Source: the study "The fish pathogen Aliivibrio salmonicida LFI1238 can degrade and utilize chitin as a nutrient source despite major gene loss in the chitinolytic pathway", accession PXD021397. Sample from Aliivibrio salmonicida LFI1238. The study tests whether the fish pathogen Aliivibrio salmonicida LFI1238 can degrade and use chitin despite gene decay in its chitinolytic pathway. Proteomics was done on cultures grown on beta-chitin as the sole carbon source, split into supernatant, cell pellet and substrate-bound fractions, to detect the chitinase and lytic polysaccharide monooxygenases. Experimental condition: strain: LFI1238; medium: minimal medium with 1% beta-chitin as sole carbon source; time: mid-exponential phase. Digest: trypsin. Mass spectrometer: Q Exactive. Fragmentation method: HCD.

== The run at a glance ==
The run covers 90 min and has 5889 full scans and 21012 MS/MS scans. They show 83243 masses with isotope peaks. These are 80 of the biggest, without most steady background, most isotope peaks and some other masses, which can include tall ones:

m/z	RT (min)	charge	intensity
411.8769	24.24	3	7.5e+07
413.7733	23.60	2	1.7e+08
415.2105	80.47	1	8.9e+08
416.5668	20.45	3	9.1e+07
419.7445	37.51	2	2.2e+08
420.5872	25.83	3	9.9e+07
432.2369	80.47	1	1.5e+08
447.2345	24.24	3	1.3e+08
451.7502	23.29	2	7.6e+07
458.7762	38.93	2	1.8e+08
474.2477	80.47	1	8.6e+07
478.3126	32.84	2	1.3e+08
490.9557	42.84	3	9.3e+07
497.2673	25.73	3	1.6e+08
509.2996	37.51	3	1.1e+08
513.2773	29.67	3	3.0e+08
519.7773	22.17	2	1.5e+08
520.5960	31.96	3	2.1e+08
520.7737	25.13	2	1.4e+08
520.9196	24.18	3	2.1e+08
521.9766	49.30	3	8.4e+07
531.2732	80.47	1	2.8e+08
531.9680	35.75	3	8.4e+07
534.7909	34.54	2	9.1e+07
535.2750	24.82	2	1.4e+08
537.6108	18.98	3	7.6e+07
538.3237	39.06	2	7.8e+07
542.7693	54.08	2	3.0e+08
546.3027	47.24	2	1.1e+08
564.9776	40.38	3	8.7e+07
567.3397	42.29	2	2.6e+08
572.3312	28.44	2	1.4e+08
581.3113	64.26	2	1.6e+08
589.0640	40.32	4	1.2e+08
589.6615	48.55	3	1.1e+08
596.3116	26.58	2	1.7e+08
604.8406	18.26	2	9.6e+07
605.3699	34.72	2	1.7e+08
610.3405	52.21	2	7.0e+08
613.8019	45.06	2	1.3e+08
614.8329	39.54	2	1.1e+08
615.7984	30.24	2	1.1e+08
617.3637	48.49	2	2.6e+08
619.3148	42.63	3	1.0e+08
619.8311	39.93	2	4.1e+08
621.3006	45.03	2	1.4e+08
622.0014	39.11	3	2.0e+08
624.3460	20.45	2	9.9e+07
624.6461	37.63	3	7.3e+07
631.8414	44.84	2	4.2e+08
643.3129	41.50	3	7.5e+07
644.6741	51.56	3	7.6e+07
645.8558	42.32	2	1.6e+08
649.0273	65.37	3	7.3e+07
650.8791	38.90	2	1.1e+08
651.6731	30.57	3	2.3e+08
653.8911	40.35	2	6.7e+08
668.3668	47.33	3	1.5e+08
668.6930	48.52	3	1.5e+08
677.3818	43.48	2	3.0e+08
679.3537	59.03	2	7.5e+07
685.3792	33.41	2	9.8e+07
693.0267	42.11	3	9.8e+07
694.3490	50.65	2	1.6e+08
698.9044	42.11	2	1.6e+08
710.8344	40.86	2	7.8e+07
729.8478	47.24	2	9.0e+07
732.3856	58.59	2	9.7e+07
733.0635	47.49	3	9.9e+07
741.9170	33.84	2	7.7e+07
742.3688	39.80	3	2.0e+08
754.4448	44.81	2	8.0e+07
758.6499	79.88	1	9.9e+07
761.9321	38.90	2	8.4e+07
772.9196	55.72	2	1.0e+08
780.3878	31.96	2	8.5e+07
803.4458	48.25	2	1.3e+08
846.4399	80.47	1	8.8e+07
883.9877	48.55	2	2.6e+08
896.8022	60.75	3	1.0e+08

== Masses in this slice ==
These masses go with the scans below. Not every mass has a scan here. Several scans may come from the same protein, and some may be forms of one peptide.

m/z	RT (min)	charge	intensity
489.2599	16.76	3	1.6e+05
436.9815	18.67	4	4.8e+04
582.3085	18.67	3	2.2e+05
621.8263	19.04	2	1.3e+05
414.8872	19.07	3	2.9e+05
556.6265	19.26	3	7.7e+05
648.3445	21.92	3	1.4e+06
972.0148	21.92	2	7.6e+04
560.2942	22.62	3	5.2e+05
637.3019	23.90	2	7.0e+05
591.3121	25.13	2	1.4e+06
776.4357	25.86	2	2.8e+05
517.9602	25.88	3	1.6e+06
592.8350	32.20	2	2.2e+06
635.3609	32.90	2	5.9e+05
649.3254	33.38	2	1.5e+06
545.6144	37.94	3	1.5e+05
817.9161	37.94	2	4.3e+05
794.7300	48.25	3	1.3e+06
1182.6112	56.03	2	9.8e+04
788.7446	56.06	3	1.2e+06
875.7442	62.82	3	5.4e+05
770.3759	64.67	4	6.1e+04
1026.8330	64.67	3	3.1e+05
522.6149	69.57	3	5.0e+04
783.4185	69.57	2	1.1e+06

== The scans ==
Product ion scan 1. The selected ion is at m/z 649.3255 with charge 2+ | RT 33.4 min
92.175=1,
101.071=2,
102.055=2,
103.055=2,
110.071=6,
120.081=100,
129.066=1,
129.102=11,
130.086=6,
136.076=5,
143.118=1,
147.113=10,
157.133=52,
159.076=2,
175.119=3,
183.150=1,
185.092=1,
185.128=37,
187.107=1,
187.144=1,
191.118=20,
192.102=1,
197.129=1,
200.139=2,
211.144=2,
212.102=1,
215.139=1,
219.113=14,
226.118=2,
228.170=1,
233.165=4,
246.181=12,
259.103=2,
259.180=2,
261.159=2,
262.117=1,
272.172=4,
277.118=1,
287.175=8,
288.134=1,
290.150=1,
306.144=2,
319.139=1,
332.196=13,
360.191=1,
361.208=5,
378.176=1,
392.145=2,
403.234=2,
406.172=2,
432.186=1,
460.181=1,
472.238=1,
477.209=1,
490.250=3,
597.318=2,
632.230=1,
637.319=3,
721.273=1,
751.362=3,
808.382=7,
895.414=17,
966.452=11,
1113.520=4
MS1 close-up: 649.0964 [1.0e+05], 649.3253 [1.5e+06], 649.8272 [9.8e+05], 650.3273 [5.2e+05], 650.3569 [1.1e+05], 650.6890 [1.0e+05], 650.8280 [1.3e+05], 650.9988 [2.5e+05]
Peptide: ALFASGNFEDVK (0.99)
Source protein: Outer membrane protein assembly factor BamA (yaeT, B6EK49)
Marked peaks:
92.175=1 = unassigned,
101.071=2 = unassigned,
102.055=2 = immonium E,
103.055=2 = unassigned,
110.071=6 = unassigned,
120.081=100 = immonium F,
129.066=1 = unassigned,
129.102=11 = y1-H2O,
130.086=6 = y1-NH3,
136.076=5 = unassigned,
143.118=1 = unassigned,
147.113=10 = y1,
157.133=52 = a2,
159.076=2 = internal AS,
175.119=3 = unassigned,
183.150=1 = unassigned,
185.092=1 = unassigned,
185.128=37 = b2,
187.107=1 = unassigned,
187.144=1 = unassigned,
191.118=20 = internal FA-CO,
192.102=1 = unassigned,
197.129=1 = unassigned,
200.139=2 = unassigned,
211.144=2 = unassigned,
212.102=1 = unassigned,
215.139=1 = unassigned,
219.113=14 = internal FA,
226.118=2 = unassigned,
228.170=1 = y2-H2O,
233.165=4 = internal LF-CO,
246.181=12 = y2,
259.103=2 = internal SGN,
259.180=2 = unassigned,
261.159=2 = internal LF,
262.117=1 = internal NF,
272.172=4 = unassigned,
277.118=1 = internal FE,
287.175=8 = unassigned,
288.134=1 = internal FAS-H2O,
290.150=1 = unassigned,
306.144=2 = internal FAS,
319.139=1 = internal GNF,
332.196=13 = b3,
360.191=1 = unassigned,
361.208=5 = y3,
378.176=1 = unassigned,
392.145=2 = internal FED,
403.234=2 = b4,
406.172=2 = internal SGNF,
432.186=1 = unassigned,
460.181=1 = unassigned,
472.238=1 = y4-H2O,
477.209=1 = unassigned,
490.250=3 = y4,
597.318=2 = unassigned,
632.230=1 = unassigned,
637.319=3 = y5,
721.273=1 = unassigned,
751.362=3 = y6,
808.382=7 = y7,
895.414=17 = y8,
966.452=11 = y9,
1113.520=4 = y10

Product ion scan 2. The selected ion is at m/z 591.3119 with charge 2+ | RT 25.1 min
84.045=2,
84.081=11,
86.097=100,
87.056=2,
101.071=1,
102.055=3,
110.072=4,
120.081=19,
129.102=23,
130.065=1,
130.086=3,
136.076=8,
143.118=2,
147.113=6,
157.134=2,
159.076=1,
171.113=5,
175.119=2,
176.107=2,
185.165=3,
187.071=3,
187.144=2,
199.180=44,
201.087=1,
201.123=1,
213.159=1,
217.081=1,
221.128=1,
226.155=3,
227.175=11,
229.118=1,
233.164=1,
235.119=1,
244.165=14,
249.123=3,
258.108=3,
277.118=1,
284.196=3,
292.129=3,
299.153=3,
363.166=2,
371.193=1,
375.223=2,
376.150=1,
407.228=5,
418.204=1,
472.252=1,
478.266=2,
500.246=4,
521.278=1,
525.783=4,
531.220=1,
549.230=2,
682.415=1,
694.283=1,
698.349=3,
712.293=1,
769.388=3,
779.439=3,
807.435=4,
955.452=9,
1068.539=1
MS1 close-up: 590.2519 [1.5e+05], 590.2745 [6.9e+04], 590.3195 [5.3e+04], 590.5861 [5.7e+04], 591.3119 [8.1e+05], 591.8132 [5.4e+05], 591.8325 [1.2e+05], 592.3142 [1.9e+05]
Peptide: ILGEAGYAYPK (0.99)
Source protein: Outer membrane protein assembly factor BamA (yaeT, B6EK49)
Marked peaks:
84.045=2 = immonium E-H2O,
84.081=11 = immonium K-NH3,
86.097=100 = immonium L/I,
87.056=2 = unassigned,
101.071=1 = unassigned,
102.055=3 = immonium E,
110.072=4 = unassigned,
120.081=19 = unassigned,
129.102=23 = y1-H2O,
130.065=1 = unassigned,
130.086=3 = y1-NH3,
136.076=8 = immonium Y,
143.118=2 = internal LG-CO,
147.113=6 = y1,
157.134=2 = unassigned,
159.076=1 = internal GE-CO,
171.113=5 = internal LG,
175.119=2 = unassigned,
176.107=2 = unassigned,
185.165=3 = unassigned,
187.071=3 = internal GE,
187.144=2 = unassigned,
199.180=44 = a2,
201.087=1 = internal EA,
201.123=1 = unassigned,
213.159=1 = unassigned,
217.081=1 = unassigned,
221.128=1 = unassigned,
226.155=3 = y2-H2O,
227.175=11 = b2,
229.118=1 = unassigned,
233.164=1 = unassigned,
235.119=1 = unassigned,
244.165=14 = y2,
249.123=3 = unassigned,
258.108=3 = internal GEA,
277.118=1 = unassigned,
284.196=3 = b3,
292.129=3 = internal AGY,
299.153=3 = unassigned,
363.166=2 = internal AGYA,
371.193=1 = internal LGEA,
375.223=2 = unassigned,
376.150=1 = unassigned,
407.228=5 = y3,
418.204=1 = unassigned,
472.252=1 = unassigned,
478.266=2 = y4,
500.246=4 = unassigned,
521.278=1 = unassigned,
525.783=4 = unassigned,
531.220=1 = unassigned,
549.230=2 = unassigned,
682.415=1 = unassigned,
694.283=1 = unassigned,
698.349=3 = y6,
712.293=1 = unassigned,
769.388=3 = y7,
779.439=3 = unassigned,
807.435=4 = unassigned,
955.452=9 = y9,
1068.539=1 = y10

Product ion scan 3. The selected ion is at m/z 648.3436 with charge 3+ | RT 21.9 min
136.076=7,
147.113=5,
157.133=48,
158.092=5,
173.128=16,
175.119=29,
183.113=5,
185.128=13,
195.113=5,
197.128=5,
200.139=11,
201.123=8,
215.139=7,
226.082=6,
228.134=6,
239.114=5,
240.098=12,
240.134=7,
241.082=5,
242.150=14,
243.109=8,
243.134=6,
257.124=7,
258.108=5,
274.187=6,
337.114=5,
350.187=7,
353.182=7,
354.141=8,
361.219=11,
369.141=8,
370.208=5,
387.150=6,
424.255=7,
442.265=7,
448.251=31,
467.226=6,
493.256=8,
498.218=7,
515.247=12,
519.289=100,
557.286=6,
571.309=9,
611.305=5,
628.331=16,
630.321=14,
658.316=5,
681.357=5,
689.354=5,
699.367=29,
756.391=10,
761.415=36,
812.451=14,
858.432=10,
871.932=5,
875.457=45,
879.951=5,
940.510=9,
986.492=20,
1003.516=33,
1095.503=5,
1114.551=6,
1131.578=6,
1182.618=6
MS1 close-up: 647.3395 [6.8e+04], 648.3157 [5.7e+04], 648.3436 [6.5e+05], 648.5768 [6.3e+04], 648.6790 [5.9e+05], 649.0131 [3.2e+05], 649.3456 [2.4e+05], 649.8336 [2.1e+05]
Peptide: AIKEEQLQQNLEASSVR (0.99)
Source protein: Outer membrane protein assembly factor BamA (yaeT, B6EK49)
Marked peaks:
136.076=7 = unassigned,
147.113=5 = unassigned,
157.133=48 = a2,
158.092=5 = y1-NH3,
173.128=16 = unassigned,
175.119=29 = y1,
183.113=5 = unassigned,
185.128=13 = b2,
195.113=5 = unassigned,
197.128=5 = unassigned,
200.139=11 = internal NL-CO,
201.123=8 = unassigned,
215.139=7 = internal LE-CO,
226.082=6 = unassigned,
228.134=6 = internal NL,
239.114=5 = unassigned,
240.098=12 = internal EQ-H2O,
240.134=7 = unassigned,
241.082=5 = unassigned,
242.150=14 = internal QL,
243.109=8 = internal QN,
243.134=6 = internal LE,
257.124=7 = internal QQ,
258.108=5 = internal EQ,
274.187=6 = y2,
337.114=5 = unassigned,
350.187=7 = b6++,
353.182=7 = unassigned,
354.141=8 = unassigned,
361.219=11 = y3,
369.141=8 = internal EEQ-H2O,
370.208=5 = internal QLQ,
387.150=6 = internal EEQ,
424.255=7 = b4-H2O,
442.265=7 = b4,
448.251=31 = y4,
467.226=6 = unassigned,
493.256=8 = y9-H2O++,
498.218=7 = unassigned,
515.247=12 = internal KEEQ,
519.289=100 = y5,
557.286=6 = y10-H2O++,
571.309=9 = b5,
611.305=5 = unassigned,
628.331=16 = unassigned,
630.321=14 = y6-H2O,
658.316=5 = unassigned,
681.357=5 = b6-H2O,
689.354=5 = unassigned,
699.367=29 = b6,
756.391=10 = unassigned,
761.415=36 = y7,
812.451=14 = b7,
858.432=10 = y8-NH3,
871.932=5 = unassigned,
875.457=45 = y8,
879.951=5 = y15++,
940.510=9 = b8,
986.492=20 = y9-NH3,
1003.516=33 = y9,
1095.503=5 = unassigned,
1114.551=6 = y10-NH3,
1131.578=6 = y10,
1182.618=6 = b10

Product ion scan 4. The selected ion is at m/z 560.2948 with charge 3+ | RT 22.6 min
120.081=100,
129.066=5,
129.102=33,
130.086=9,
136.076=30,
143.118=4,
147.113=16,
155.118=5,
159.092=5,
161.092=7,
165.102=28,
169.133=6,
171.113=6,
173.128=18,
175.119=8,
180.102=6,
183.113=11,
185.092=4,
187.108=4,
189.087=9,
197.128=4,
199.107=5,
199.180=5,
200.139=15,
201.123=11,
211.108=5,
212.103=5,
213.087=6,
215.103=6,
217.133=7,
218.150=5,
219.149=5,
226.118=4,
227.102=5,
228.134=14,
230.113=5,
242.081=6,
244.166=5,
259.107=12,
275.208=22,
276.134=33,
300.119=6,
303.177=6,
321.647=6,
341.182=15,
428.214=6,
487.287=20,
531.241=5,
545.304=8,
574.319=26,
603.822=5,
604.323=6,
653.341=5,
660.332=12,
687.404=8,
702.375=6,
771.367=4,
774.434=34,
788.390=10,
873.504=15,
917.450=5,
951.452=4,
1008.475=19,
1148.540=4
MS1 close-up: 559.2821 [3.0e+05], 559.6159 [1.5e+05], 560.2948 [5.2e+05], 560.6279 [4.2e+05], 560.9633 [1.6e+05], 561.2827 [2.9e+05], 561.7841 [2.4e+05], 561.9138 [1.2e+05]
Peptide: FQVDSTQVSISPDKK (0.99)
Source protein: Outer membrane protein assembly factor BamA (yaeT, B6EK49)
Marked peaks:
120.081=100 = immonium F,
129.066=5 = unassigned,
129.102=33 = y1-H2O,
130.086=9 = y1-NH3,
136.076=30 = unassigned,
143.118=4 = unassigned,
147.113=16 = y1,
155.118=5 = unassigned,
159.092=5 = unassigned,
161.092=7 = internal ST-CO,
165.102=28 = unassigned,
169.133=6 = unassigned,
171.113=6 = unassigned,
173.128=18 = internal SI-CO,
175.119=8 = unassigned,
180.102=6 = unassigned,
183.113=11 = internal SI-H2O,
185.092=4 = internal SP,
187.108=4 = y3-NH3++,
189.087=9 = internal ST,
197.128=4 = unassigned,
199.107=5 = unassigned,
199.180=5 = unassigned,
200.139=15 = internal QV-CO,
201.123=11 = internal SI,
211.108=5 = unassigned,
212.103=5 = internal TQ-H2O,
213.087=6 = internal PD,
215.103=6 = internal VD,
217.133=7 = unassigned,
218.150=5 = unassigned,
219.149=5 = unassigned,
226.118=4 = unassigned,
227.102=5 = unassigned,
228.134=14 = internal QV,
230.113=5 = internal TQ,
242.081=6 = unassigned,
244.166=5 = unassigned,
259.107=12 = b2-NH3,
275.208=22 = y2,
276.134=33 = b2,
300.119=6 = internal SPD,
303.177=6 = unassigned,
321.647=6 = unassigned,
341.182=15 = internal PDK,
428.214=6 = internal SPDK,
487.287=20 = y4,
531.241=5 = unassigned,
545.304=8 = unassigned,
574.319=26 = y5,
603.822=5 = unassigned,
604.323=6 = unassigned,
653.341=5 = unassigned,
660.332=12 = unassigned,
687.404=8 = y6,
702.375=6 = y13++,
771.367=4 = unassigned,
774.434=34 = y7,
788.390=10 = unassigned,
873.504=15 = y8,
917.450=5 = unassigned,
951.452=4 = unassigned,
1008.475=19 = unassigned,
1148.540=4 = unassigned

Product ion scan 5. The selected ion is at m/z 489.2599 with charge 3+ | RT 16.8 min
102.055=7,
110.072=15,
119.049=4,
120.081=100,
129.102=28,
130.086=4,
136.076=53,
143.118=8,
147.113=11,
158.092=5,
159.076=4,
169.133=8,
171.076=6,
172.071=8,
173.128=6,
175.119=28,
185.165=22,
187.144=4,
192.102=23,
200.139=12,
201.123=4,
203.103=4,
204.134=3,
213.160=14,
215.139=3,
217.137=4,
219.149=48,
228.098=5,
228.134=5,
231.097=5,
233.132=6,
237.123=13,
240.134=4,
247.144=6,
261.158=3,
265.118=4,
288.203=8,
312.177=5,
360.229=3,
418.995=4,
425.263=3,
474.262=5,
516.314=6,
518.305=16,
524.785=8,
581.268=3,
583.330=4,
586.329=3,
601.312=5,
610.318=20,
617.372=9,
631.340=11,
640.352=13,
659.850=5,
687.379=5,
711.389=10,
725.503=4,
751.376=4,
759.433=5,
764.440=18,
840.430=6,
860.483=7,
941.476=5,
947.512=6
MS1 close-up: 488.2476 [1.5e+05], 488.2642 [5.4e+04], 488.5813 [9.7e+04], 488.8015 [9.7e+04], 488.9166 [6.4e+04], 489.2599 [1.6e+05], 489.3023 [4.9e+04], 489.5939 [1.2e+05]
Peptide: FVGNTSTKDEVLR (0.99)
Source protein: Outer membrane protein assembly factor BamA (yaeT, B6EK49)
Marked peaks:
102.055=7 = immonium E,
110.072=15 = unassigned,
119.049=4 = unassigned,
120.081=100 = immonium F,
129.102=28 = unassigned,
130.086=4 = unassigned,
136.076=53 = unassigned,
143.118=8 = unassigned,
147.113=11 = unassigned,
158.092=5 = y1-NH3,
159.076=4 = unassigned,
169.133=8 = unassigned,
171.076=6 = unassigned,
172.071=8 = internal GN,
173.128=6 = unassigned,
175.119=28 = y1,
185.165=22 = internal VL-CO,
187.144=4 = unassigned,
192.102=23 = unassigned,
200.139=12 = unassigned,
201.123=4 = unassigned,
203.103=4 = unassigned,
204.134=3 = unassigned,
213.160=14 = internal VL,
215.139=3 = unassigned,
217.137=4 = unassigned,
219.149=48 = a2,
228.098=5 = unassigned,
228.134=5 = unassigned,
231.097=5 = unassigned,
233.132=6 = unassigned,
237.123=13 = unassigned,
240.134=4 = unassigned,
247.144=6 = b2,
261.158=3 = unassigned,
265.118=4 = unassigned,
288.203=8 = y2,
312.177=5 = unassigned,
360.229=3 = unassigned,
418.995=4 = unassigned,
425.263=3 = unassigned,
474.262=5 = y8++,
516.314=6 = y4,
518.305=16 = unassigned,
524.785=8 = y9++,
581.268=3 = unassigned,
583.330=4 = unassigned,
586.329=3 = unassigned,
601.312=5 = y11-H2O++,
610.318=20 = y11++,
617.372=9 = unassigned,
631.340=11 = y5,
640.352=13 = unassigned,
659.850=5 = y12++,
687.379=5 = unassigned,
711.389=10 = unassigned,
725.503=4 = unassigned,
751.376=4 = unassigned,
759.433=5 = y6,
764.440=18 = unassigned,
840.430=6 = unassigned,
860.483=7 = y7,
941.476=5 = unassigned,
947.512=6 = y8
Probably co-isolated: YTGSITEAGGTIHR, charge 3, m/z 488.25; its peaks: 265.12 [b2], 312.18 [y2], 425.26 [y3], 583.33 [y5], 640.35 [y6], 711.39 [y7], 840.43 [y8], 941.48 [y9]

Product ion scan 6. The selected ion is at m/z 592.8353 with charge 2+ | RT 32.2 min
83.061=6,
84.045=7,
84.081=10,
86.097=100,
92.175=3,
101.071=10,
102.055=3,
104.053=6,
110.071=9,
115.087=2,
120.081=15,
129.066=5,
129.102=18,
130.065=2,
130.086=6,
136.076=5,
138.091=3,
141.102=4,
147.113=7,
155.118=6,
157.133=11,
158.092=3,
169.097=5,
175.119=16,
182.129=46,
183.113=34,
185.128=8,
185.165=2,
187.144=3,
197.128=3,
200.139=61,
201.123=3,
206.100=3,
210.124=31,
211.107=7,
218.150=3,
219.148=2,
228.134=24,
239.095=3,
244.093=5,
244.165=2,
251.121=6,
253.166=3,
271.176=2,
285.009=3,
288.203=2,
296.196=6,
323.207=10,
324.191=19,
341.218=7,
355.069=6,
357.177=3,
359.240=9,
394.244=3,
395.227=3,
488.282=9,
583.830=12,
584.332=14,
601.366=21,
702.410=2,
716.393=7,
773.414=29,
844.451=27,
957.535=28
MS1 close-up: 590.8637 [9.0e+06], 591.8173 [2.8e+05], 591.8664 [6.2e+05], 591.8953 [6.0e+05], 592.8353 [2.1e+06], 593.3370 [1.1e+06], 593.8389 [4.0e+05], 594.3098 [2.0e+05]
Peptide: QVLAGDIEALR (0.99)
Source protein: Outer membrane protein assembly factor BamA (yaeT, B6EK49)
Marked peaks:
83.061=6 = unassigned,
84.045=7 = immonium E-H2O,
84.081=10 = unassigned,
86.097=100 = immonium L/I,
92.175=3 = unassigned,
101.071=10 = a1,
102.055=3 = immonium E,
104.053=6 = unassigned,
110.071=9 = unassigned,
115.087=2 = unassigned,
120.081=15 = unassigned,
129.066=5 = internal AG,
129.102=18 = unassigned,
130.065=2 = unassigned,
130.086=6 = unassigned,
136.076=5 = unassigned,
138.091=3 = unassigned,
141.102=4 = unassigned,
147.113=7 = unassigned,
155.118=6 = unassigned,
157.133=11 = internal LA-CO,
158.092=3 = y1-NH3,
169.097=5 = unassigned,
175.119=16 = y1,
182.129=46 = unassigned,
183.113=34 = unassigned,
185.128=8 = internal LA,
185.165=2 = unassigned,
187.144=3 = unassigned,
197.128=3 = unassigned,
200.139=61 = a2,
201.123=3 = unassigned,
206.100=3 = unassigned,
210.124=31 = b2-H2O,
211.107=7 = b2-NH3,
218.150=3 = unassigned,
219.148=2 = unassigned,
228.134=24 = b2,
239.095=3 = unassigned,
244.093=5 = internal AGD,
244.165=2 = unassigned,
251.121=6 = unassigned,
253.166=3 = unassigned,
271.176=2 = y2-NH3,
285.009=3 = unassigned,
288.203=2 = y2,
296.196=6 = unassigned,
323.207=10 = b3-H2O,
324.191=19 = b3-NH3,
341.218=7 = b3,
355.069=6 = unassigned,
357.177=3 = internal LAGD,
359.240=9 = y3,
394.244=3 = b4-H2O,
395.227=3 = b4-NH3,
488.282=9 = y4,
583.830=12 = p-H2O++,
584.332=14 = p-H2O++ isotope,
601.366=21 = y5,
702.410=2 = unassigned,
716.393=7 = y6,
773.414=29 = y7,
844.451=27 = y8,
957.535=28 = y9

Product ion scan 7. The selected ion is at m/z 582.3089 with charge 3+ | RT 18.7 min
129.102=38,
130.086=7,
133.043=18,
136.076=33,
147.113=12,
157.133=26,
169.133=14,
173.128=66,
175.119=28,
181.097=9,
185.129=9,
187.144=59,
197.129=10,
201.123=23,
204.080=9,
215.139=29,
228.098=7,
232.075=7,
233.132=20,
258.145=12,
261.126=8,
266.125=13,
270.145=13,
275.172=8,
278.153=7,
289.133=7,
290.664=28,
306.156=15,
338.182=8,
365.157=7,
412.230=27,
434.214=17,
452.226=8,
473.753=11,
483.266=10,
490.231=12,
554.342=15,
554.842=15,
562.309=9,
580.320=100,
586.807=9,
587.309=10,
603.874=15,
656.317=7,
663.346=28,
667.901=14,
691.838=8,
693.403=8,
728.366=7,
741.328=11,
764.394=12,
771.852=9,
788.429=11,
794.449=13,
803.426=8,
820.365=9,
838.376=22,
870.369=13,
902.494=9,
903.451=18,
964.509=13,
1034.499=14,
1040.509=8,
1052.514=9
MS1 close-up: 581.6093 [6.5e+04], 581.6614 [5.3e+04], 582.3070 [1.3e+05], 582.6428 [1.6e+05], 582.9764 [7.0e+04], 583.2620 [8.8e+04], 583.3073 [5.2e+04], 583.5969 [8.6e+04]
Peptide: TLC(cam)KGDYLTIPAHQK (0.99)
Source protein: Cupin type-2 domain-containing protein (VSAL_I1589, B6ELV6)
Marked peaks:
129.102=38 = y1-H2O,
130.086=7 = y1-NH3,
133.043=18 = immonium C(cam),
136.076=33 = immonium Y,
147.113=12 = y1,
157.133=26 = unassigned,
169.133=14 = unassigned,
173.128=66 = unassigned,
175.119=28 = unassigned,
181.097=9 = unassigned,
185.129=9 = unassigned,
187.144=59 = a2,
197.129=10 = b2-H2O,
201.123=23 = unassigned,
204.080=9 = unassigned,
215.139=29 = b2,
228.098=7 = unassigned,
232.075=7 = unassigned,
233.132=20 = unassigned,
258.145=12 = y2-NH3,
261.126=8 = unassigned,
266.125=13 = unassigned,
270.145=13 = unassigned,
275.172=8 = y2,
278.153=7 = unassigned,
289.133=7 = unassigned,
290.664=28 = y5++,
306.156=15 = internal PAH,
338.182=8 = unassigned,
365.157=7 = unassigned,
412.230=27 = y3,
434.214=17 = internal PAHQ,
452.226=8 = unassigned,
473.753=11 = unassigned,
483.266=10 = y4,
490.231=12 = unassigned,
554.342=15 = unassigned,
554.842=15 = unassigned,
562.309=9 = unassigned,
580.320=100 = y5,
586.807=9 = unassigned,
587.309=10 = unassigned,
603.874=15 = unassigned,
656.317=7 = unassigned,
663.346=28 = unassigned,
667.901=14 = unassigned,
691.838=8 = unassigned,
693.403=8 = y6,
728.366=7 = unassigned,
741.328=11 = unassigned,
764.394=12 = unassigned,
771.852=9 = unassigned,
788.429=11 = unassigned,
794.449=13 = y7,
803.426=8 = unassigned,
820.365=9 = b7-H2O,
838.376=22 = b7,
870.369=13 = unassigned,
902.494=9 = unassigned,
903.451=18 = unassigned,
964.509=13 = unassigned,
1034.499=14 = b9-H2O,
1040.509=8 = unassigned,
1052.514=9 = b9

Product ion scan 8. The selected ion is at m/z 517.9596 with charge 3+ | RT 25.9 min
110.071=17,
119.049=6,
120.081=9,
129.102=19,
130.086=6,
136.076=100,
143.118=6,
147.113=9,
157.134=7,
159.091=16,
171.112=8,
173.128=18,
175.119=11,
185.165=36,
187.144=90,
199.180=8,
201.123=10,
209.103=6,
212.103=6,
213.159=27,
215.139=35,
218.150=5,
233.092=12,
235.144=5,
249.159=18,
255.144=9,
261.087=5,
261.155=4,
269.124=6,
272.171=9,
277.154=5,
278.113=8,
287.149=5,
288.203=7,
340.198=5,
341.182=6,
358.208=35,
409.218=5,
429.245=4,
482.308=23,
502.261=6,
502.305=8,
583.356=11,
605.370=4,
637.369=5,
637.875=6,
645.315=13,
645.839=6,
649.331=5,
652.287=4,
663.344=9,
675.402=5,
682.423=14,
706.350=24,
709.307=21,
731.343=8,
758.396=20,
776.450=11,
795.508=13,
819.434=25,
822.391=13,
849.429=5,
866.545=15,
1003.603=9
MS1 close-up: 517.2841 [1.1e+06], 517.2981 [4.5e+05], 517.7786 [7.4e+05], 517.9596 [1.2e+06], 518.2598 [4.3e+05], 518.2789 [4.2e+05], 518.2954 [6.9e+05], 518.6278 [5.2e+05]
Peptide: YNATVHAIVTPLPR (0.99)
Source protein: Outer membrane protein assembly factor BamA (yaeT, B6EK49)
Marked peaks:
110.071=17 = immonium H,
119.049=6 = unassigned,
120.081=9 = unassigned,
129.102=19 = unassigned,
130.086=6 = unassigned,
136.076=100 = immonium Y,
143.118=6 = unassigned,
147.113=9 = unassigned,
157.134=7 = unassigned,
159.091=16 = unassigned,
171.112=8 = unassigned,
173.128=18 = unassigned,
175.119=11 = y1,
185.165=36 = unassigned,
187.144=90 = unassigned,
199.180=8 = unassigned,
201.123=10 = unassigned,
209.103=6 = unassigned,
212.103=6 = unassigned,
213.159=27 = unassigned,
215.139=35 = unassigned,
218.150=5 = unassigned,
233.092=12 = unassigned,
235.144=5 = unassigned,
249.159=18 = unassigned,
255.144=9 = y2-NH3,
261.087=5 = b2-NH3,
261.155=4 = unassigned,
269.124=6 = unassigned,
272.171=9 = y2,
277.154=5 = unassigned,
278.113=8 = b2,
287.149=5 = unassigned,
288.203=7 = unassigned,
340.198=5 = unassigned,
341.182=6 = unassigned,
358.208=35 = unassigned,
409.218=5 = internal ATVH,
429.245=4 = unassigned,
482.308=23 = y4,
502.261=6 = unassigned,
502.305=8 = y9++,
583.356=11 = y5,
605.370=4 = unassigned,
637.369=5 = unassigned,
637.875=6 = unassigned,
645.315=13 = unassigned,
645.839=6 = unassigned,
649.331=5 = unassigned,
652.287=4 = unassigned,
663.344=9 = unassigned,
675.402=5 = unassigned,
682.423=14 = y6,
706.350=24 = unassigned,
709.307=21 = unassigned,
731.343=8 = unassigned,
758.396=20 = unassigned,
776.450=11 = unassigned,
795.508=13 = y7,
819.434=25 = unassigned,
822.391=13 = unassigned,
849.429=5 = unassigned,
866.545=15 = y8,
1003.603=9 = y9
Probably co-isolated: TIIGFGSPNK, charge 2, m/z 517.29; its peaks: 147.11 [y1], 215.14 [b2], 261.16 [y2], 358.21 [y3], 502.26 [y5], 649.33 [y6], 706.35 [y7], 819.43 [y8]

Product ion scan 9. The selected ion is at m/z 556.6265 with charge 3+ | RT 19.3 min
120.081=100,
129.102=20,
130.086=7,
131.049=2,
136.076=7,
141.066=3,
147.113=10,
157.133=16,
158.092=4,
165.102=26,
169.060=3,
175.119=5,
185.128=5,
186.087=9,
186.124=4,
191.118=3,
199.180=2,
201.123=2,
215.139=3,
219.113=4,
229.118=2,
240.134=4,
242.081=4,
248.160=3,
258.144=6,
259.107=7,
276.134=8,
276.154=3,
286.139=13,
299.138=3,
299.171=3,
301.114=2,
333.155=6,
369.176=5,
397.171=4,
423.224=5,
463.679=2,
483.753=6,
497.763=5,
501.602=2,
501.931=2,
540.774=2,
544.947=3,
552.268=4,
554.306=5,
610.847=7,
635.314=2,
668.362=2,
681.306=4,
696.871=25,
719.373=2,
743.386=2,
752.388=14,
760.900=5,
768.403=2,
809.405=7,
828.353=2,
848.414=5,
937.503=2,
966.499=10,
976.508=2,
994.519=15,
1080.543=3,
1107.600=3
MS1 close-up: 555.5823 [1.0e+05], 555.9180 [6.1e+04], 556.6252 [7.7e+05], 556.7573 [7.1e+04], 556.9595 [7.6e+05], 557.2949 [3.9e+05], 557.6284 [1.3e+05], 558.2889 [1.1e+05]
Peptide: FQGDLIGKKEEFEK (0.99)
Source protein: Outer membrane protein assembly factor BamA (yaeT, B6EK49)
Marked peaks:
120.081=100 = immonium F,
129.102=20 = y1-H2O,
130.086=7 = y1-NH3,
131.049=2 = unassigned,
136.076=7 = unassigned,
141.066=3 = unassigned,
147.113=10 = y1,
157.133=16 = unassigned,
158.092=4 = internal QG-CO,
165.102=26 = unassigned,
169.060=3 = unassigned,
175.119=5 = unassigned,
185.128=5 = unassigned,
186.087=9 = internal QG,
186.124=4 = internal GK,
191.118=3 = unassigned,
199.180=2 = unassigned,
201.123=2 = internal DL-CO,
215.139=3 = unassigned,
219.113=4 = unassigned,
229.118=2 = internal DL,
240.134=4 = unassigned,
242.081=4 = unassigned,
248.160=3 = unassigned,
258.144=6 = y2-H2O,
259.107=7 = b2-NH3,
276.134=8 = b2,
276.154=3 = y2,
286.139=13 = internal GDL,
299.138=3 = unassigned,
299.171=3 = unassigned,
301.114=2 = internal QGD,
333.155=6 = b3,
369.176=5 = unassigned,
397.171=4 = unassigned,
423.224=5 = y3,
463.679=2 = unassigned,
483.753=6 = unassigned,
497.763=5 = y8++,
501.602=2 = unassigned,
501.931=2 = unassigned,
540.774=2 = unassigned,
544.947=3 = unassigned,
552.268=4 = y4,
554.306=5 = y9++,
610.847=7 = y10++,
635.314=2 = unassigned,
668.362=2 = y11++,
681.306=4 = y5,
696.871=25 = unassigned,
719.373=2 = unassigned,
743.386=2 = unassigned,
752.388=14 = unassigned,
760.900=5 = y13++,
768.403=2 = unassigned,
809.405=7 = y6,
828.353=2 = unassigned,
848.414=5 = unassigned,
937.503=2 = y7,
966.499=10 = unassigned,
976.508=2 = y8-H2O,
994.519=15 = y8,
1080.543=3 = unassigned,
1107.600=3 = y9
Probably co-isolated: AINAFANPTTNSYKR, charge 3, m/z 556.62; its peaks: 175.12 [y1], 185.13 [b2], 299.17 [b3], 768.40 [y6], 966.50 [y8], 1080.54 [y9]

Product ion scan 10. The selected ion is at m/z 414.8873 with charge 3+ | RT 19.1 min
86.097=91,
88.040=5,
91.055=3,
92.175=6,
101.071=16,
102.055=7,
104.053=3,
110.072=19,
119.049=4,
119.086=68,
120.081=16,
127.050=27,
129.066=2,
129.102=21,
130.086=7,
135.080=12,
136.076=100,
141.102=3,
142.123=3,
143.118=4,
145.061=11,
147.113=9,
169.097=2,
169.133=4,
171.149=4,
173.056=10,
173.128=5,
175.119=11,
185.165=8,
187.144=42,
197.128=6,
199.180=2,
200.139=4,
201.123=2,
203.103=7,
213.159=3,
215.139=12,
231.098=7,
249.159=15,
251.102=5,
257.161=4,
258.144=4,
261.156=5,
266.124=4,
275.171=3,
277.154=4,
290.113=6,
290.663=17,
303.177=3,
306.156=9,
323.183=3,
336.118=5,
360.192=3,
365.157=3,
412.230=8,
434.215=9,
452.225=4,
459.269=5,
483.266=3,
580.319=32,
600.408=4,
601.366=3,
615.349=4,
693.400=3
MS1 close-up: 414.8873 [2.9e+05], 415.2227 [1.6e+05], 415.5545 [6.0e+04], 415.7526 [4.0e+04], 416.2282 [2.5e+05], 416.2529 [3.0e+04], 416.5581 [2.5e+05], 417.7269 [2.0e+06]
Relative to scan 7, the neutral mass is about 502.26 Da lighter. Shared peaks include that scan's y1, y2, y3, y4, y5, y5++ and y6. Shifted by that mass: that scan's b7 to 336.12 (b3 here).
Peptide: GDYLTIPAHQK (0.99)
Source protein: Cupin type-2 domain-containing protein (VSAL_I1589, B6ELV6)
Marked peaks:
86.097=91 = immonium L/I,
88.040=5 = immonium D,
91.055=3 = unassigned,
92.175=6 = unassigned,
101.071=16 = immonium Q,
102.055=7 = unassigned,
104.053=3 = unassigned,
110.072=19 = immonium H,
119.049=4 = unassigned,
119.086=68 = unassigned,
120.081=16 = unassigned,
127.050=27 = unassigned,
129.066=2 = unassigned,
129.102=21 = y1-H2O,
130.086=7 = y1-NH3,
135.080=12 = unassigned,
136.076=100 = immonium Y,
141.102=3 = internal PA-CO,
142.123=3 = unassigned,
143.118=4 = unassigned,
145.061=11 = a2,
147.113=9 = y1,
169.097=2 = internal PA,
169.133=4 = unassigned,
171.149=4 = unassigned,
173.056=10 = b2,
173.128=5 = unassigned,
175.119=11 = unassigned,
185.165=8 = unassigned,
187.144=42 = internal LT-CO,
197.128=6 = internal LT-H2O,
199.180=2 = unassigned,
200.139=4 = unassigned,
201.123=2 = unassigned,
203.103=7 = unassigned,
213.159=3 = unassigned,
215.139=12 = internal LT,
231.098=7 = unassigned,
249.159=15 = internal YL-CO,
251.102=5 = unassigned,
257.161=4 = y2-H2O,
258.144=4 = y2-NH3,
261.156=5 = unassigned,
266.124=4 = internal HQ,
275.171=3 = y2,
277.154=4 = internal YL,
290.113=6 = unassigned,
290.663=17 = y5++,
303.177=3 = unassigned,
306.156=9 = internal PAH,
323.183=3 = unassigned,
336.118=5 = b3,
360.192=3 = unassigned,
365.157=3 = unassigned,
412.230=8 = y3,
434.215=9 = internal PAHQ,
452.225=4 = unassigned,
459.269=5 = unassigned,
483.266=3 = y4,
580.319=32 = y5,
600.408=4 = unassigned,
601.366=3 = unassigned,
615.349=4 = unassigned,
693.400=3 = y6

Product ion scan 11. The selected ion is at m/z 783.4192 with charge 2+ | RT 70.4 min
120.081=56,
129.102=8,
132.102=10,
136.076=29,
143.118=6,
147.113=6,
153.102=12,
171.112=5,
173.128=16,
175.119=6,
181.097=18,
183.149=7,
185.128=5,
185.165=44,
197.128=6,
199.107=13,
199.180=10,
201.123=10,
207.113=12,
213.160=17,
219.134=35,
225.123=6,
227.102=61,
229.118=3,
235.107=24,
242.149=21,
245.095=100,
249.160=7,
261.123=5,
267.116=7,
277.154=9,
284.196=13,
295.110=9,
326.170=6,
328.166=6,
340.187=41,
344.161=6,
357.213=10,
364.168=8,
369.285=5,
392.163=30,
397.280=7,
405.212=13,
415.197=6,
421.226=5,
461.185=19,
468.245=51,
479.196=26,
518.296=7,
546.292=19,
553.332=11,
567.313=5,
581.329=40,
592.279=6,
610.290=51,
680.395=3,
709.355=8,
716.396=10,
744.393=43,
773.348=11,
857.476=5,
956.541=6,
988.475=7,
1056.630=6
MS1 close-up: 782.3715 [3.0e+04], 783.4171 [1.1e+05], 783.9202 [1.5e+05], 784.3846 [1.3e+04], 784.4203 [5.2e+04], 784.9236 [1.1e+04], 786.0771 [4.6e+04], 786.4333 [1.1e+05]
Peptide: IVPELQLYPM(ox)FSI (0.98)
Source protein: Exported protein (VSAL_I1697, B6EMJ6)
Marked peaks:
120.081=56 = immonium F,
129.102=8 = unassigned,
132.102=10 = y1,
136.076=29 = immonium Y,
143.118=6 = unassigned,
147.113=6 = unassigned,
153.102=12 = unassigned,
171.112=5 = unassigned,
173.128=16 = unassigned,
175.119=6 = unassigned,
181.097=18 = unassigned,
183.149=7 = unassigned,
185.128=5 = unassigned,
185.165=44 = a2,
197.128=6 = unassigned,
199.107=13 = unassigned,
199.180=10 = unassigned,
201.123=10 = y2-H2O,
207.113=12 = unassigned,
213.160=17 = b2,
219.134=35 = y2,
225.123=6 = unassigned,
227.102=61 = unassigned,
229.118=3 = unassigned,
235.107=24 = unassigned,
242.149=21 = unassigned,
245.095=100 = unassigned,
249.160=7 = unassigned,
261.123=5 = unassigned,
267.116=7 = unassigned,
277.154=9 = unassigned,
284.196=13 = unassigned,
295.110=9 = unassigned,
326.170=6 = internal VPE,
328.166=6 = unassigned,
340.187=41 = internal PEL,
344.161=6 = unassigned,
357.213=10 = unassigned,
364.168=8 = unassigned,
369.285=5 = unassigned,
392.163=30 = internal PM(ox)F,
397.280=7 = unassigned,
405.212=13 = internal QLY,
415.197=6 = unassigned,
421.226=5 = unassigned,
461.185=19 = unassigned,
468.245=51 = internal PELQ,
479.196=26 = internal PM(ox)FS,
518.296=7 = internal LQLY,
546.292=19 = y5-CH4SO,
553.332=11 = unassigned,
567.313=5 = unassigned,
581.329=40 = internal PELQL,
592.279=6 = y5-H2O,
610.290=51 = y5,
680.395=3 = b6,
709.355=8 = y6-CH4SO,
716.396=10 = unassigned,
744.393=43 = internal PELQLY,
773.348=11 = y6,
857.476=5 = unassigned,
956.541=6 = b8,
988.475=7 = unassigned,
1056.630=6 = unassigned

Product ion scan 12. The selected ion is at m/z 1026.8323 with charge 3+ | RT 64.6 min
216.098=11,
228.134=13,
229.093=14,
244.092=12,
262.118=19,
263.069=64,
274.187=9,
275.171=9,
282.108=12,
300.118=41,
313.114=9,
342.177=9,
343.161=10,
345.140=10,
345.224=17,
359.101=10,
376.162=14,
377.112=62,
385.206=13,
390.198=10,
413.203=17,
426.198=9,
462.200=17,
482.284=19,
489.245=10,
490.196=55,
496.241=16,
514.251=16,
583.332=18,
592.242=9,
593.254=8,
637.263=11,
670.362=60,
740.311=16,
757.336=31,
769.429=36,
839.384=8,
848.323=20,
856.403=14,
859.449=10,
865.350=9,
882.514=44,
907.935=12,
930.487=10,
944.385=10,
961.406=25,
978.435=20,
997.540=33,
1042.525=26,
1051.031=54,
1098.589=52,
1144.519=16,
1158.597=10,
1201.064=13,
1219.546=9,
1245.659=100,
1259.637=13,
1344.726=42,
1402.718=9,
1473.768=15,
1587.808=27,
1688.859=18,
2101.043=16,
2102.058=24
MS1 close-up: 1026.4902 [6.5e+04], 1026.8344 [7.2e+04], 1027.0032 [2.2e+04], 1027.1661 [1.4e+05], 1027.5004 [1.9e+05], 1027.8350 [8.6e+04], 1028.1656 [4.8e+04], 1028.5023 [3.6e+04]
Peptide: M(ox)DNLFNNIPSDLTNEVFTDLVSTHAVR (0.99)
Source protein: Cupin type-2 domain-containing protein (VSAL_I1589, B6ELV6)
Marked peaks:
216.098=11 = internal TN,
228.134=13 = internal NL,
229.093=14 = internal NN,
244.092=12 = internal NE,
262.118=19 = internal FN,
263.069=64 = b2,
274.187=9 = y2,
275.171=9 = unassigned,
282.108=12 = internal PSD-H2O,
300.118=41 = internal PSD,
313.114=9 = b3-CH4SO,
342.177=9 = internal NNI,
343.161=10 = internal DNL,
345.140=10 = internal TNE,
345.224=17 = y3,
359.101=10 = b3-H2O,
376.162=14 = internal FNN,
377.112=62 = b3,
385.206=13 = unassigned,
390.198=10 = unassigned,
413.203=17 = internal IPSD,
426.198=9 = b4-CH4SO,
462.200=17 = a4,
482.284=19 = y4,
489.245=10 = internal NLFN,
490.196=55 = b4,
496.241=16 = unassigned,
514.251=16 = internal PSDLT,
583.332=18 = y5,
592.242=9 = unassigned,
593.254=8 = unassigned,
637.263=11 = b5,
670.362=60 = y6,
740.311=16 = unassigned,
757.336=31 = unassigned,
769.429=36 = y7,
839.384=8 = unassigned,
848.323=20 = b7-NH3,
856.403=14 = unassigned,
859.449=10 = unassigned,
865.350=9 = b7,
882.514=44 = y8,
907.935=12 = unassigned,
930.487=10 = unassigned,
944.385=10 = unassigned,
961.406=25 = b8-NH3,
978.435=20 = b8,
997.540=33 = y9,
1042.525=26 = y19-NH3++,
1051.031=54 = y19++,
1098.589=52 = y10,
1144.519=16 = unassigned,
1158.597=10 = unassigned,
1201.064=13 = unassigned,
1219.546=9 = unassigned,
1245.659=100 = y11,
1259.637=13 = unassigned,
1344.726=42 = y12,
1402.718=9 = unassigned,
1473.768=15 = y13,
1587.808=27 = y14,
1688.859=18 = y15,
2101.043=16 = y19,
2102.058=24 = y19 isotope

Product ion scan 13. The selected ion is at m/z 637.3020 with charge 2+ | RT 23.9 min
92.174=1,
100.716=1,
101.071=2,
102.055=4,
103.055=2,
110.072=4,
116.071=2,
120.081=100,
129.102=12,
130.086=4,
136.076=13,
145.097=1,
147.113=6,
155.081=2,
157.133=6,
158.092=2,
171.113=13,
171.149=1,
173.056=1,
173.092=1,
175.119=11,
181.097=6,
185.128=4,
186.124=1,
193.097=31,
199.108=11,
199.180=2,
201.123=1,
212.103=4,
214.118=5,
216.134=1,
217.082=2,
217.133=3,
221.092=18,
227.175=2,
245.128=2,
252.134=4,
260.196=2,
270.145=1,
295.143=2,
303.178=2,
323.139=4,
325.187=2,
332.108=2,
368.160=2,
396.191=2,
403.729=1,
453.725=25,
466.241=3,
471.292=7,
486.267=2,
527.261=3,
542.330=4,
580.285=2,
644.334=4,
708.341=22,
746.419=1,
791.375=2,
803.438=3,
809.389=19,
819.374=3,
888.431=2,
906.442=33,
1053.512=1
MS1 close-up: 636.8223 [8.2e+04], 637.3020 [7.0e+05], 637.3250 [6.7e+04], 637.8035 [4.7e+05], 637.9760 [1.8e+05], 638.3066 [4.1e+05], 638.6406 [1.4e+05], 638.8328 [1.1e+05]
Peptide: GYFPTAGNYQR (0.99)
Source protein: Outer membrane protein assembly factor BamA (yaeT, B6EK49)
Marked peaks:
92.174=1 = unassigned,
100.716=1 = unassigned,
101.071=2 = immonium Q,
102.055=4 = unassigned,
103.055=2 = unassigned,
110.072=4 = unassigned,
116.071=2 = unassigned,
120.081=100 = immonium F,
129.102=12 = unassigned,
130.086=4 = unassigned,
136.076=13 = immonium Y,
145.097=1 = internal TA-CO,
147.113=6 = unassigned,
155.081=2 = internal TA-H2O,
157.133=6 = unassigned,
158.092=2 = y1-NH3,
171.113=13 = internal PT-CO,
171.149=1 = unassigned,
173.056=1 = unassigned,
173.092=1 = internal TA,
175.119=11 = y1,
181.097=6 = internal PT-H2O,
185.128=4 = unassigned,
186.124=1 = unassigned,
193.097=31 = a2,
199.108=11 = internal PT,
199.180=2 = unassigned,
201.123=1 = unassigned,
212.103=4 = unassigned,
214.118=5 = unassigned,
216.134=1 = unassigned,
217.082=2 = unassigned,
217.133=3 = internal FP-CO,
221.092=18 = b2,
227.175=2 = unassigned,
245.128=2 = internal FP,
252.134=4 = internal PTA-H2O,
260.196=2 = unassigned,
270.145=1 = internal PTA,
295.143=2 = unassigned,
303.178=2 = y2,
323.139=4 = unassigned,
325.187=2 = unassigned,
332.108=2 = unassigned,
368.160=2 = b3,
396.191=2 = y7-H2O++,
403.729=1 = unassigned,
453.725=25 = y8++,
466.241=3 = y3,
471.292=7 = unassigned,
486.267=2 = unassigned,
527.261=3 = y9++,
542.330=4 = unassigned,
580.285=2 = y4,
644.334=4 = unassigned,
708.341=22 = y6,
746.419=1 = unassigned,
791.375=2 = y7-H2O,
803.438=3 = unassigned,
809.389=19 = y7,
819.374=3 = unassigned,
888.431=2 = y8-H2O,
906.442=33 = y8,
1053.512=1 = y9

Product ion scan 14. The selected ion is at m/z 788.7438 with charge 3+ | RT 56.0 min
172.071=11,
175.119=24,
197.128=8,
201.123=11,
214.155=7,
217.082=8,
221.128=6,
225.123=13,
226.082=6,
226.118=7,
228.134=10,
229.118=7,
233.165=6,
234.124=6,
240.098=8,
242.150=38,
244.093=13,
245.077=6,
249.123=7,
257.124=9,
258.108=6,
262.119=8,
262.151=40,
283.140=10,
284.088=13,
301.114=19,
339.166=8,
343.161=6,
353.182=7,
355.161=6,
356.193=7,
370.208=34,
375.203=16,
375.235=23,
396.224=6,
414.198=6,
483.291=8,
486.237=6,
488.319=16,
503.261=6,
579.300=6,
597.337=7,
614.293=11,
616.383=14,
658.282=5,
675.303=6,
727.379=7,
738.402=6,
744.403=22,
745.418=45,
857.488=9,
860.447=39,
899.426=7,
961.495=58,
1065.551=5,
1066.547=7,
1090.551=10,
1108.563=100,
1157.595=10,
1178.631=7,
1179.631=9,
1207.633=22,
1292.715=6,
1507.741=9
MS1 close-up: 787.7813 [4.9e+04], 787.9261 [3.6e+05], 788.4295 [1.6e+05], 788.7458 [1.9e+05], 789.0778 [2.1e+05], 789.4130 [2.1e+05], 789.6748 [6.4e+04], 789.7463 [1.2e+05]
Peptide: IQQINFIGNEVFTDEQLLSR (0.99)
Source protein: Outer membrane protein assembly factor BamA (yaeT, B6EK49)
Marked peaks:
172.071=11 = internal GN,
175.119=24 = y1,
197.128=8 = unassigned,
201.123=11 = internal LS,
214.155=7 = a2,
217.082=8 = internal TD,
221.128=6 = internal FT-CO,
225.123=13 = b2-NH3,
226.082=6 = internal NE-H2O,
226.118=7 = unassigned,
228.134=10 = internal IN,
229.118=7 = internal EV,
233.165=6 = unassigned,
234.124=6 = internal NF-CO,
240.098=8 = internal EQ-H2O,
242.150=38 = b2,
244.093=13 = internal NE,
245.077=6 = internal DE,
249.123=7 = internal FT,
257.124=9 = internal QQ,
258.108=6 = internal EQ,
262.119=8 = internal NF,
262.151=40 = y2,
283.140=10 = unassigned,
284.088=13 = unassigned,
301.114=19 = internal GNE,
339.166=8 = unassigned,
343.161=6 = internal NEV,
353.182=7 = b3-NH3,
355.161=6 = unassigned,
356.193=7 = internal QIN,
370.208=34 = b3,
375.203=16 = internal INF,
375.235=23 = y3,
396.224=6 = unassigned,
414.198=6 = internal IGNE,
483.291=8 = b4,
486.237=6 = unassigned,
488.319=16 = y4,
503.261=6 = internal QINF,
579.300=6 = unassigned,
597.337=7 = b5,
614.293=11 = unassigned,
616.383=14 = y5,
658.282=5 = unassigned,
675.303=6 = unassigned,
727.379=7 = b6-NH3,
738.402=6 = unassigned,
744.403=22 = b6,
745.418=45 = y6,
857.488=9 = b7,
860.447=39 = y7,
899.426=7 = unassigned,
961.495=58 = y8,
1065.551=5 = unassigned,
1066.547=7 = unassigned,
1090.551=10 = y9-H2O,
1108.563=100 = y9,
1157.595=10 = b10,
1178.631=7 = unassigned,
1179.631=9 = unassigned,
1207.633=22 = y10,
1292.715=6 = unassigned,
1507.741=9 = y13

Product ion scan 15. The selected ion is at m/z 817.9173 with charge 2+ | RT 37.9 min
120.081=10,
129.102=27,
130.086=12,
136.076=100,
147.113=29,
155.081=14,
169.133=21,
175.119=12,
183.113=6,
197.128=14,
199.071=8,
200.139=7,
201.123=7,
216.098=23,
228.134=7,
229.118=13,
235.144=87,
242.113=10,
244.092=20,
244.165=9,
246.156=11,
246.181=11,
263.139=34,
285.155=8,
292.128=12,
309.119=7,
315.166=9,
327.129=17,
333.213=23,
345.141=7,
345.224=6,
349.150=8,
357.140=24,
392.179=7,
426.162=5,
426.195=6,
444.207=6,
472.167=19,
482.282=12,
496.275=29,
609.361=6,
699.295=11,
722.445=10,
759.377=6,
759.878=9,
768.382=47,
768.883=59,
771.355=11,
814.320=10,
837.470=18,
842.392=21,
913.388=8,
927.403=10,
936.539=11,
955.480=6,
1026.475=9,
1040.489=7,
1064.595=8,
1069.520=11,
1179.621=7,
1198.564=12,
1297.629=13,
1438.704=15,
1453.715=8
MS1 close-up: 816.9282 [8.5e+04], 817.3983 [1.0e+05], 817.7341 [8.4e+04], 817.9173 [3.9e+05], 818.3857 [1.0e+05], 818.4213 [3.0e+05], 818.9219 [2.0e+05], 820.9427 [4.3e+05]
Peptide: VPGSDDQVDLIYSVK (0.99)
Source protein: Outer membrane protein assembly factor BamA (yaeT, B6EK49)
Marked peaks:
120.081=10 = unassigned,
129.102=27 = y1-H2O,
130.086=12 = y1-NH3,
136.076=100 = immonium Y,
147.113=29 = y1,
155.081=14 = unassigned,
169.133=21 = a2,
175.119=12 = unassigned,
183.113=6 = unassigned,
197.128=14 = b2,
199.071=8 = unassigned,
200.139=7 = unassigned,
201.123=7 = unassigned,
216.098=23 = unassigned,
228.134=7 = unassigned,
229.118=13 = unassigned,
235.144=87 = unassigned,
242.113=10 = internal PGS,
244.092=20 = unassigned,
244.165=9 = unassigned,
246.156=11 = unassigned,
246.181=11 = y2,
263.139=34 = unassigned,
285.155=8 = unassigned,
292.128=12 = unassigned,
309.119=7 = unassigned,
315.166=9 = unassigned,
327.129=17 = unassigned,
333.213=23 = y3,
345.141=7 = unassigned,
345.224=6 = unassigned,
349.150=8 = unassigned,
357.140=24 = internal PGSD,
392.179=7 = unassigned,
426.162=5 = unassigned,
426.195=6 = unassigned,
444.207=6 = unassigned,
472.167=19 = internal PGSDD,
482.282=12 = unassigned,
496.275=29 = y4,
609.361=6 = y5,
699.295=11 = b7,
722.445=10 = y6,
759.377=6 = y14-H2O++,
759.878=9 = y14-H2O++ isotope,
768.382=47 = y14++,
768.883=59 = y14++ isotope,
771.355=11 = unassigned,
814.320=10 = unassigned,
837.470=18 = y7,
842.392=21 = unassigned,
913.388=8 = b9,
927.403=10 = unassigned,
936.539=11 = y8,
955.480=6 = unassigned,
1026.475=9 = b10,
1040.489=7 = unassigned,
1064.595=8 = y9,
1069.520=11 = unassigned,
1179.621=7 = y10,
1198.564=12 = unassigned,
1297.629=13 = unassigned,
1438.704=15 = y13,
1453.715=8 = unassigned
Probably co-isolated: YVESQVYQGVVENLAC(cam)EHVAR, charge 3, m/z 817.40; its peaks: 175.12 [y1], 246.16 [y2], 263.14 [b2], 345.22 [y3], 392.18 [b3], 482.28 [y4], 771.36 [y6], 842.39 [y7], 955.48 [y8], 1069.52 [y9], 1198.56 [y10], 1297.63 [y11], 1453.72 [y13]

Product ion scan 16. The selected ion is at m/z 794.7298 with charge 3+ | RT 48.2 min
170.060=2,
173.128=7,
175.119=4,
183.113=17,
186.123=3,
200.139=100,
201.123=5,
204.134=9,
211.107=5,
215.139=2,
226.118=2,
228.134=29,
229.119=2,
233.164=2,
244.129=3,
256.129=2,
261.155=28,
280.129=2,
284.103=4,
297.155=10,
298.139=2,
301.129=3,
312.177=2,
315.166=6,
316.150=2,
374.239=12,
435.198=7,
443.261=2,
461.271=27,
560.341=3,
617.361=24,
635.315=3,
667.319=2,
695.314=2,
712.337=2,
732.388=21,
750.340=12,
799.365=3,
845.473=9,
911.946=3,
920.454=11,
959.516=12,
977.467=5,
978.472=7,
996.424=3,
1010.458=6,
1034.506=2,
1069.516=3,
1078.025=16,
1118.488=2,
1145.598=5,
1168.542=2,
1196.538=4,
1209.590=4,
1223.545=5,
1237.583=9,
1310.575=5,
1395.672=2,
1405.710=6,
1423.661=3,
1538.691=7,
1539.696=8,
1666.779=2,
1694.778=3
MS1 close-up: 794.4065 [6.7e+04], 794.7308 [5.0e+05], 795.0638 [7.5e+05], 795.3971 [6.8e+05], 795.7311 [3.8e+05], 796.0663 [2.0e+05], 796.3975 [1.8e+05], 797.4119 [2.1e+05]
Peptide: NISLDYRDPYWNLDGVSLGGK (0.99)
Source protein: Outer membrane protein assembly factor BamA (yaeT, B6EK49)
Marked peaks:
170.060=2 = unassigned,
173.128=7 = internal IS-CO,
175.119=4 = unassigned,
183.113=17 = internal IS-H2O,
186.123=3 = y2-H2O,
200.139=100 = a2,
201.123=5 = internal IS,
204.134=9 = y2,
211.107=5 = b2-NH3,
215.139=2 = unassigned,
226.118=2 = unassigned,
228.134=29 = b2,
229.119=2 = internal LD,
233.164=2 = unassigned,
244.129=3 = y3-NH3,
256.129=2 = unassigned,
261.155=28 = y3,
280.129=2 = unassigned,
284.103=4 = unassigned,
297.155=10 = b3-H2O,
298.139=2 = b3-NH3,
301.129=3 = internal WN,
312.177=2 = unassigned,
315.166=6 = b3,
316.150=2 = internal SLD,
374.239=12 = y4,
435.198=7 = internal DYR,
443.261=2 = y5-H2O,
461.271=27 = y5,
560.341=3 = y6,
617.361=24 = y7,
635.315=3 = unassigned,
667.319=2 = unassigned,
695.314=2 = unassigned,
712.337=2 = b11++,
732.388=21 = y8,
750.340=12 = unassigned,
799.365=3 = unassigned,
845.473=9 = y9,
911.946=3 = y16-NH3++,
920.454=11 = y16++,
959.516=12 = y10,
977.467=5 = b8,
978.472=7 = unassigned,
996.424=3 = unassigned,
1010.458=6 = unassigned,
1034.506=2 = y18++,
1069.516=3 = y19-NH3++,
1078.025=16 = y19++,
1118.488=2 = unassigned,
1145.598=5 = y11,
1168.542=2 = unassigned,
1196.538=4 = unassigned,
1209.590=4 = a10,
1223.545=5 = unassigned,
1237.583=9 = b10,
1310.575=5 = unassigned,
1395.672=2 = a11,
1405.710=6 = y13,
1423.661=3 = b11,
1538.691=7 = unassigned,
1539.696=8 = unassigned,
1666.779=2 = unassigned,
1694.778=3 = unassigned

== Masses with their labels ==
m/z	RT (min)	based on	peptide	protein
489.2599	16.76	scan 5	FVGNTSTKDEVLR	yaeT
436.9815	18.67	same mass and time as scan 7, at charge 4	TLC(cam)KGDYLTIPAHQK	Cupin type-2 domain-containing protein (B6ELV6)
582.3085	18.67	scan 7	TLC(cam)KGDYLTIPAHQK	Cupin type-2 domain-containing protein (B6ELV6)
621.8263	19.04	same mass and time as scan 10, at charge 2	GDYLTIPAHQK	Cupin type-2 domain-containing protein (B6ELV6)
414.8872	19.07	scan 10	GDYLTIPAHQK	Cupin type-2 domain-containing protein (B6ELV6)
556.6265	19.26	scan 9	FQGDLIGKKEEFEK	yaeT
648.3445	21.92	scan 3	AIKEEQLQQNLEASSVR	yaeT
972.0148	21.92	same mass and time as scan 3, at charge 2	AIKEEQLQQNLEASSVR	yaeT
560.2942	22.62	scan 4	FQVDSTQVSISPDKK	yaeT
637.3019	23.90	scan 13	GYFPTAGNYQR	yaeT
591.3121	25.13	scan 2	ILGEAGYAYPK	yaeT
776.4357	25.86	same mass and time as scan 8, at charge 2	YNATVHAIVTPLPR	yaeT
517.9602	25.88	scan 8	YNATVHAIVTPLPR	yaeT
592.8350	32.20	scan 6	QVLAGDIEALR	yaeT
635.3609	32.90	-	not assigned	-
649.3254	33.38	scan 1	ALFASGNFEDVK	yaeT
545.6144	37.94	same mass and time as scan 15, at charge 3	VPGSDDQVDLIYSVK	yaeT
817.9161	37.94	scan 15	VPGSDDQVDLIYSVK	yaeT
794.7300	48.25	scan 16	NISLDYRDPYWNLDGVSLGGK	yaeT
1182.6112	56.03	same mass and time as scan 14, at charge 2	IQQINFIGNEVFTDEQLLSR	yaeT
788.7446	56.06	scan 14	IQQINFIGNEVFTDEQLLSR	yaeT
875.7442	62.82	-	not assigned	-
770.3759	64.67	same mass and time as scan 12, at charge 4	M(ox)DNLFNNIPSDLTNEVFTDLVSTHAVR	Cupin type-2 domain-containing protein (B6ELV6)
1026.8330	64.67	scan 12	M(ox)DNLFNNIPSDLTNEVFTDLVSTHAVR	Cupin type-2 domain-containing protein (B6ELV6)
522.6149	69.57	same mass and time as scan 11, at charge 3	IVPELQLYPM(ox)FSI	Exported protein (B6EMJ6)
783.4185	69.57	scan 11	IVPELQLYPM(ox)FSI	Exported protein (B6EMJ6)

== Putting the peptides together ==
- Scans 1, 2, 3, 4, 5, 6, 8, 9, 13, 14, 15 and 16: 12 peptides of Outer membrane protein assembly factor BamA (yaeT, B6EK49). These scans cover residues 65-76, 104-120, 147-160, 177-196, 217-227, 238-252, 273-286, 311-321, 354-366, 405-419, 468-488 and 582-592 of its 806 residues.
- Scans 7, 10 and 12: 3 peptides of Cupin type-2 domain-containing protein (VSAL_I1589, B6ELV6). These scans cover residues 1-27 and 70-84 of its 103 residues.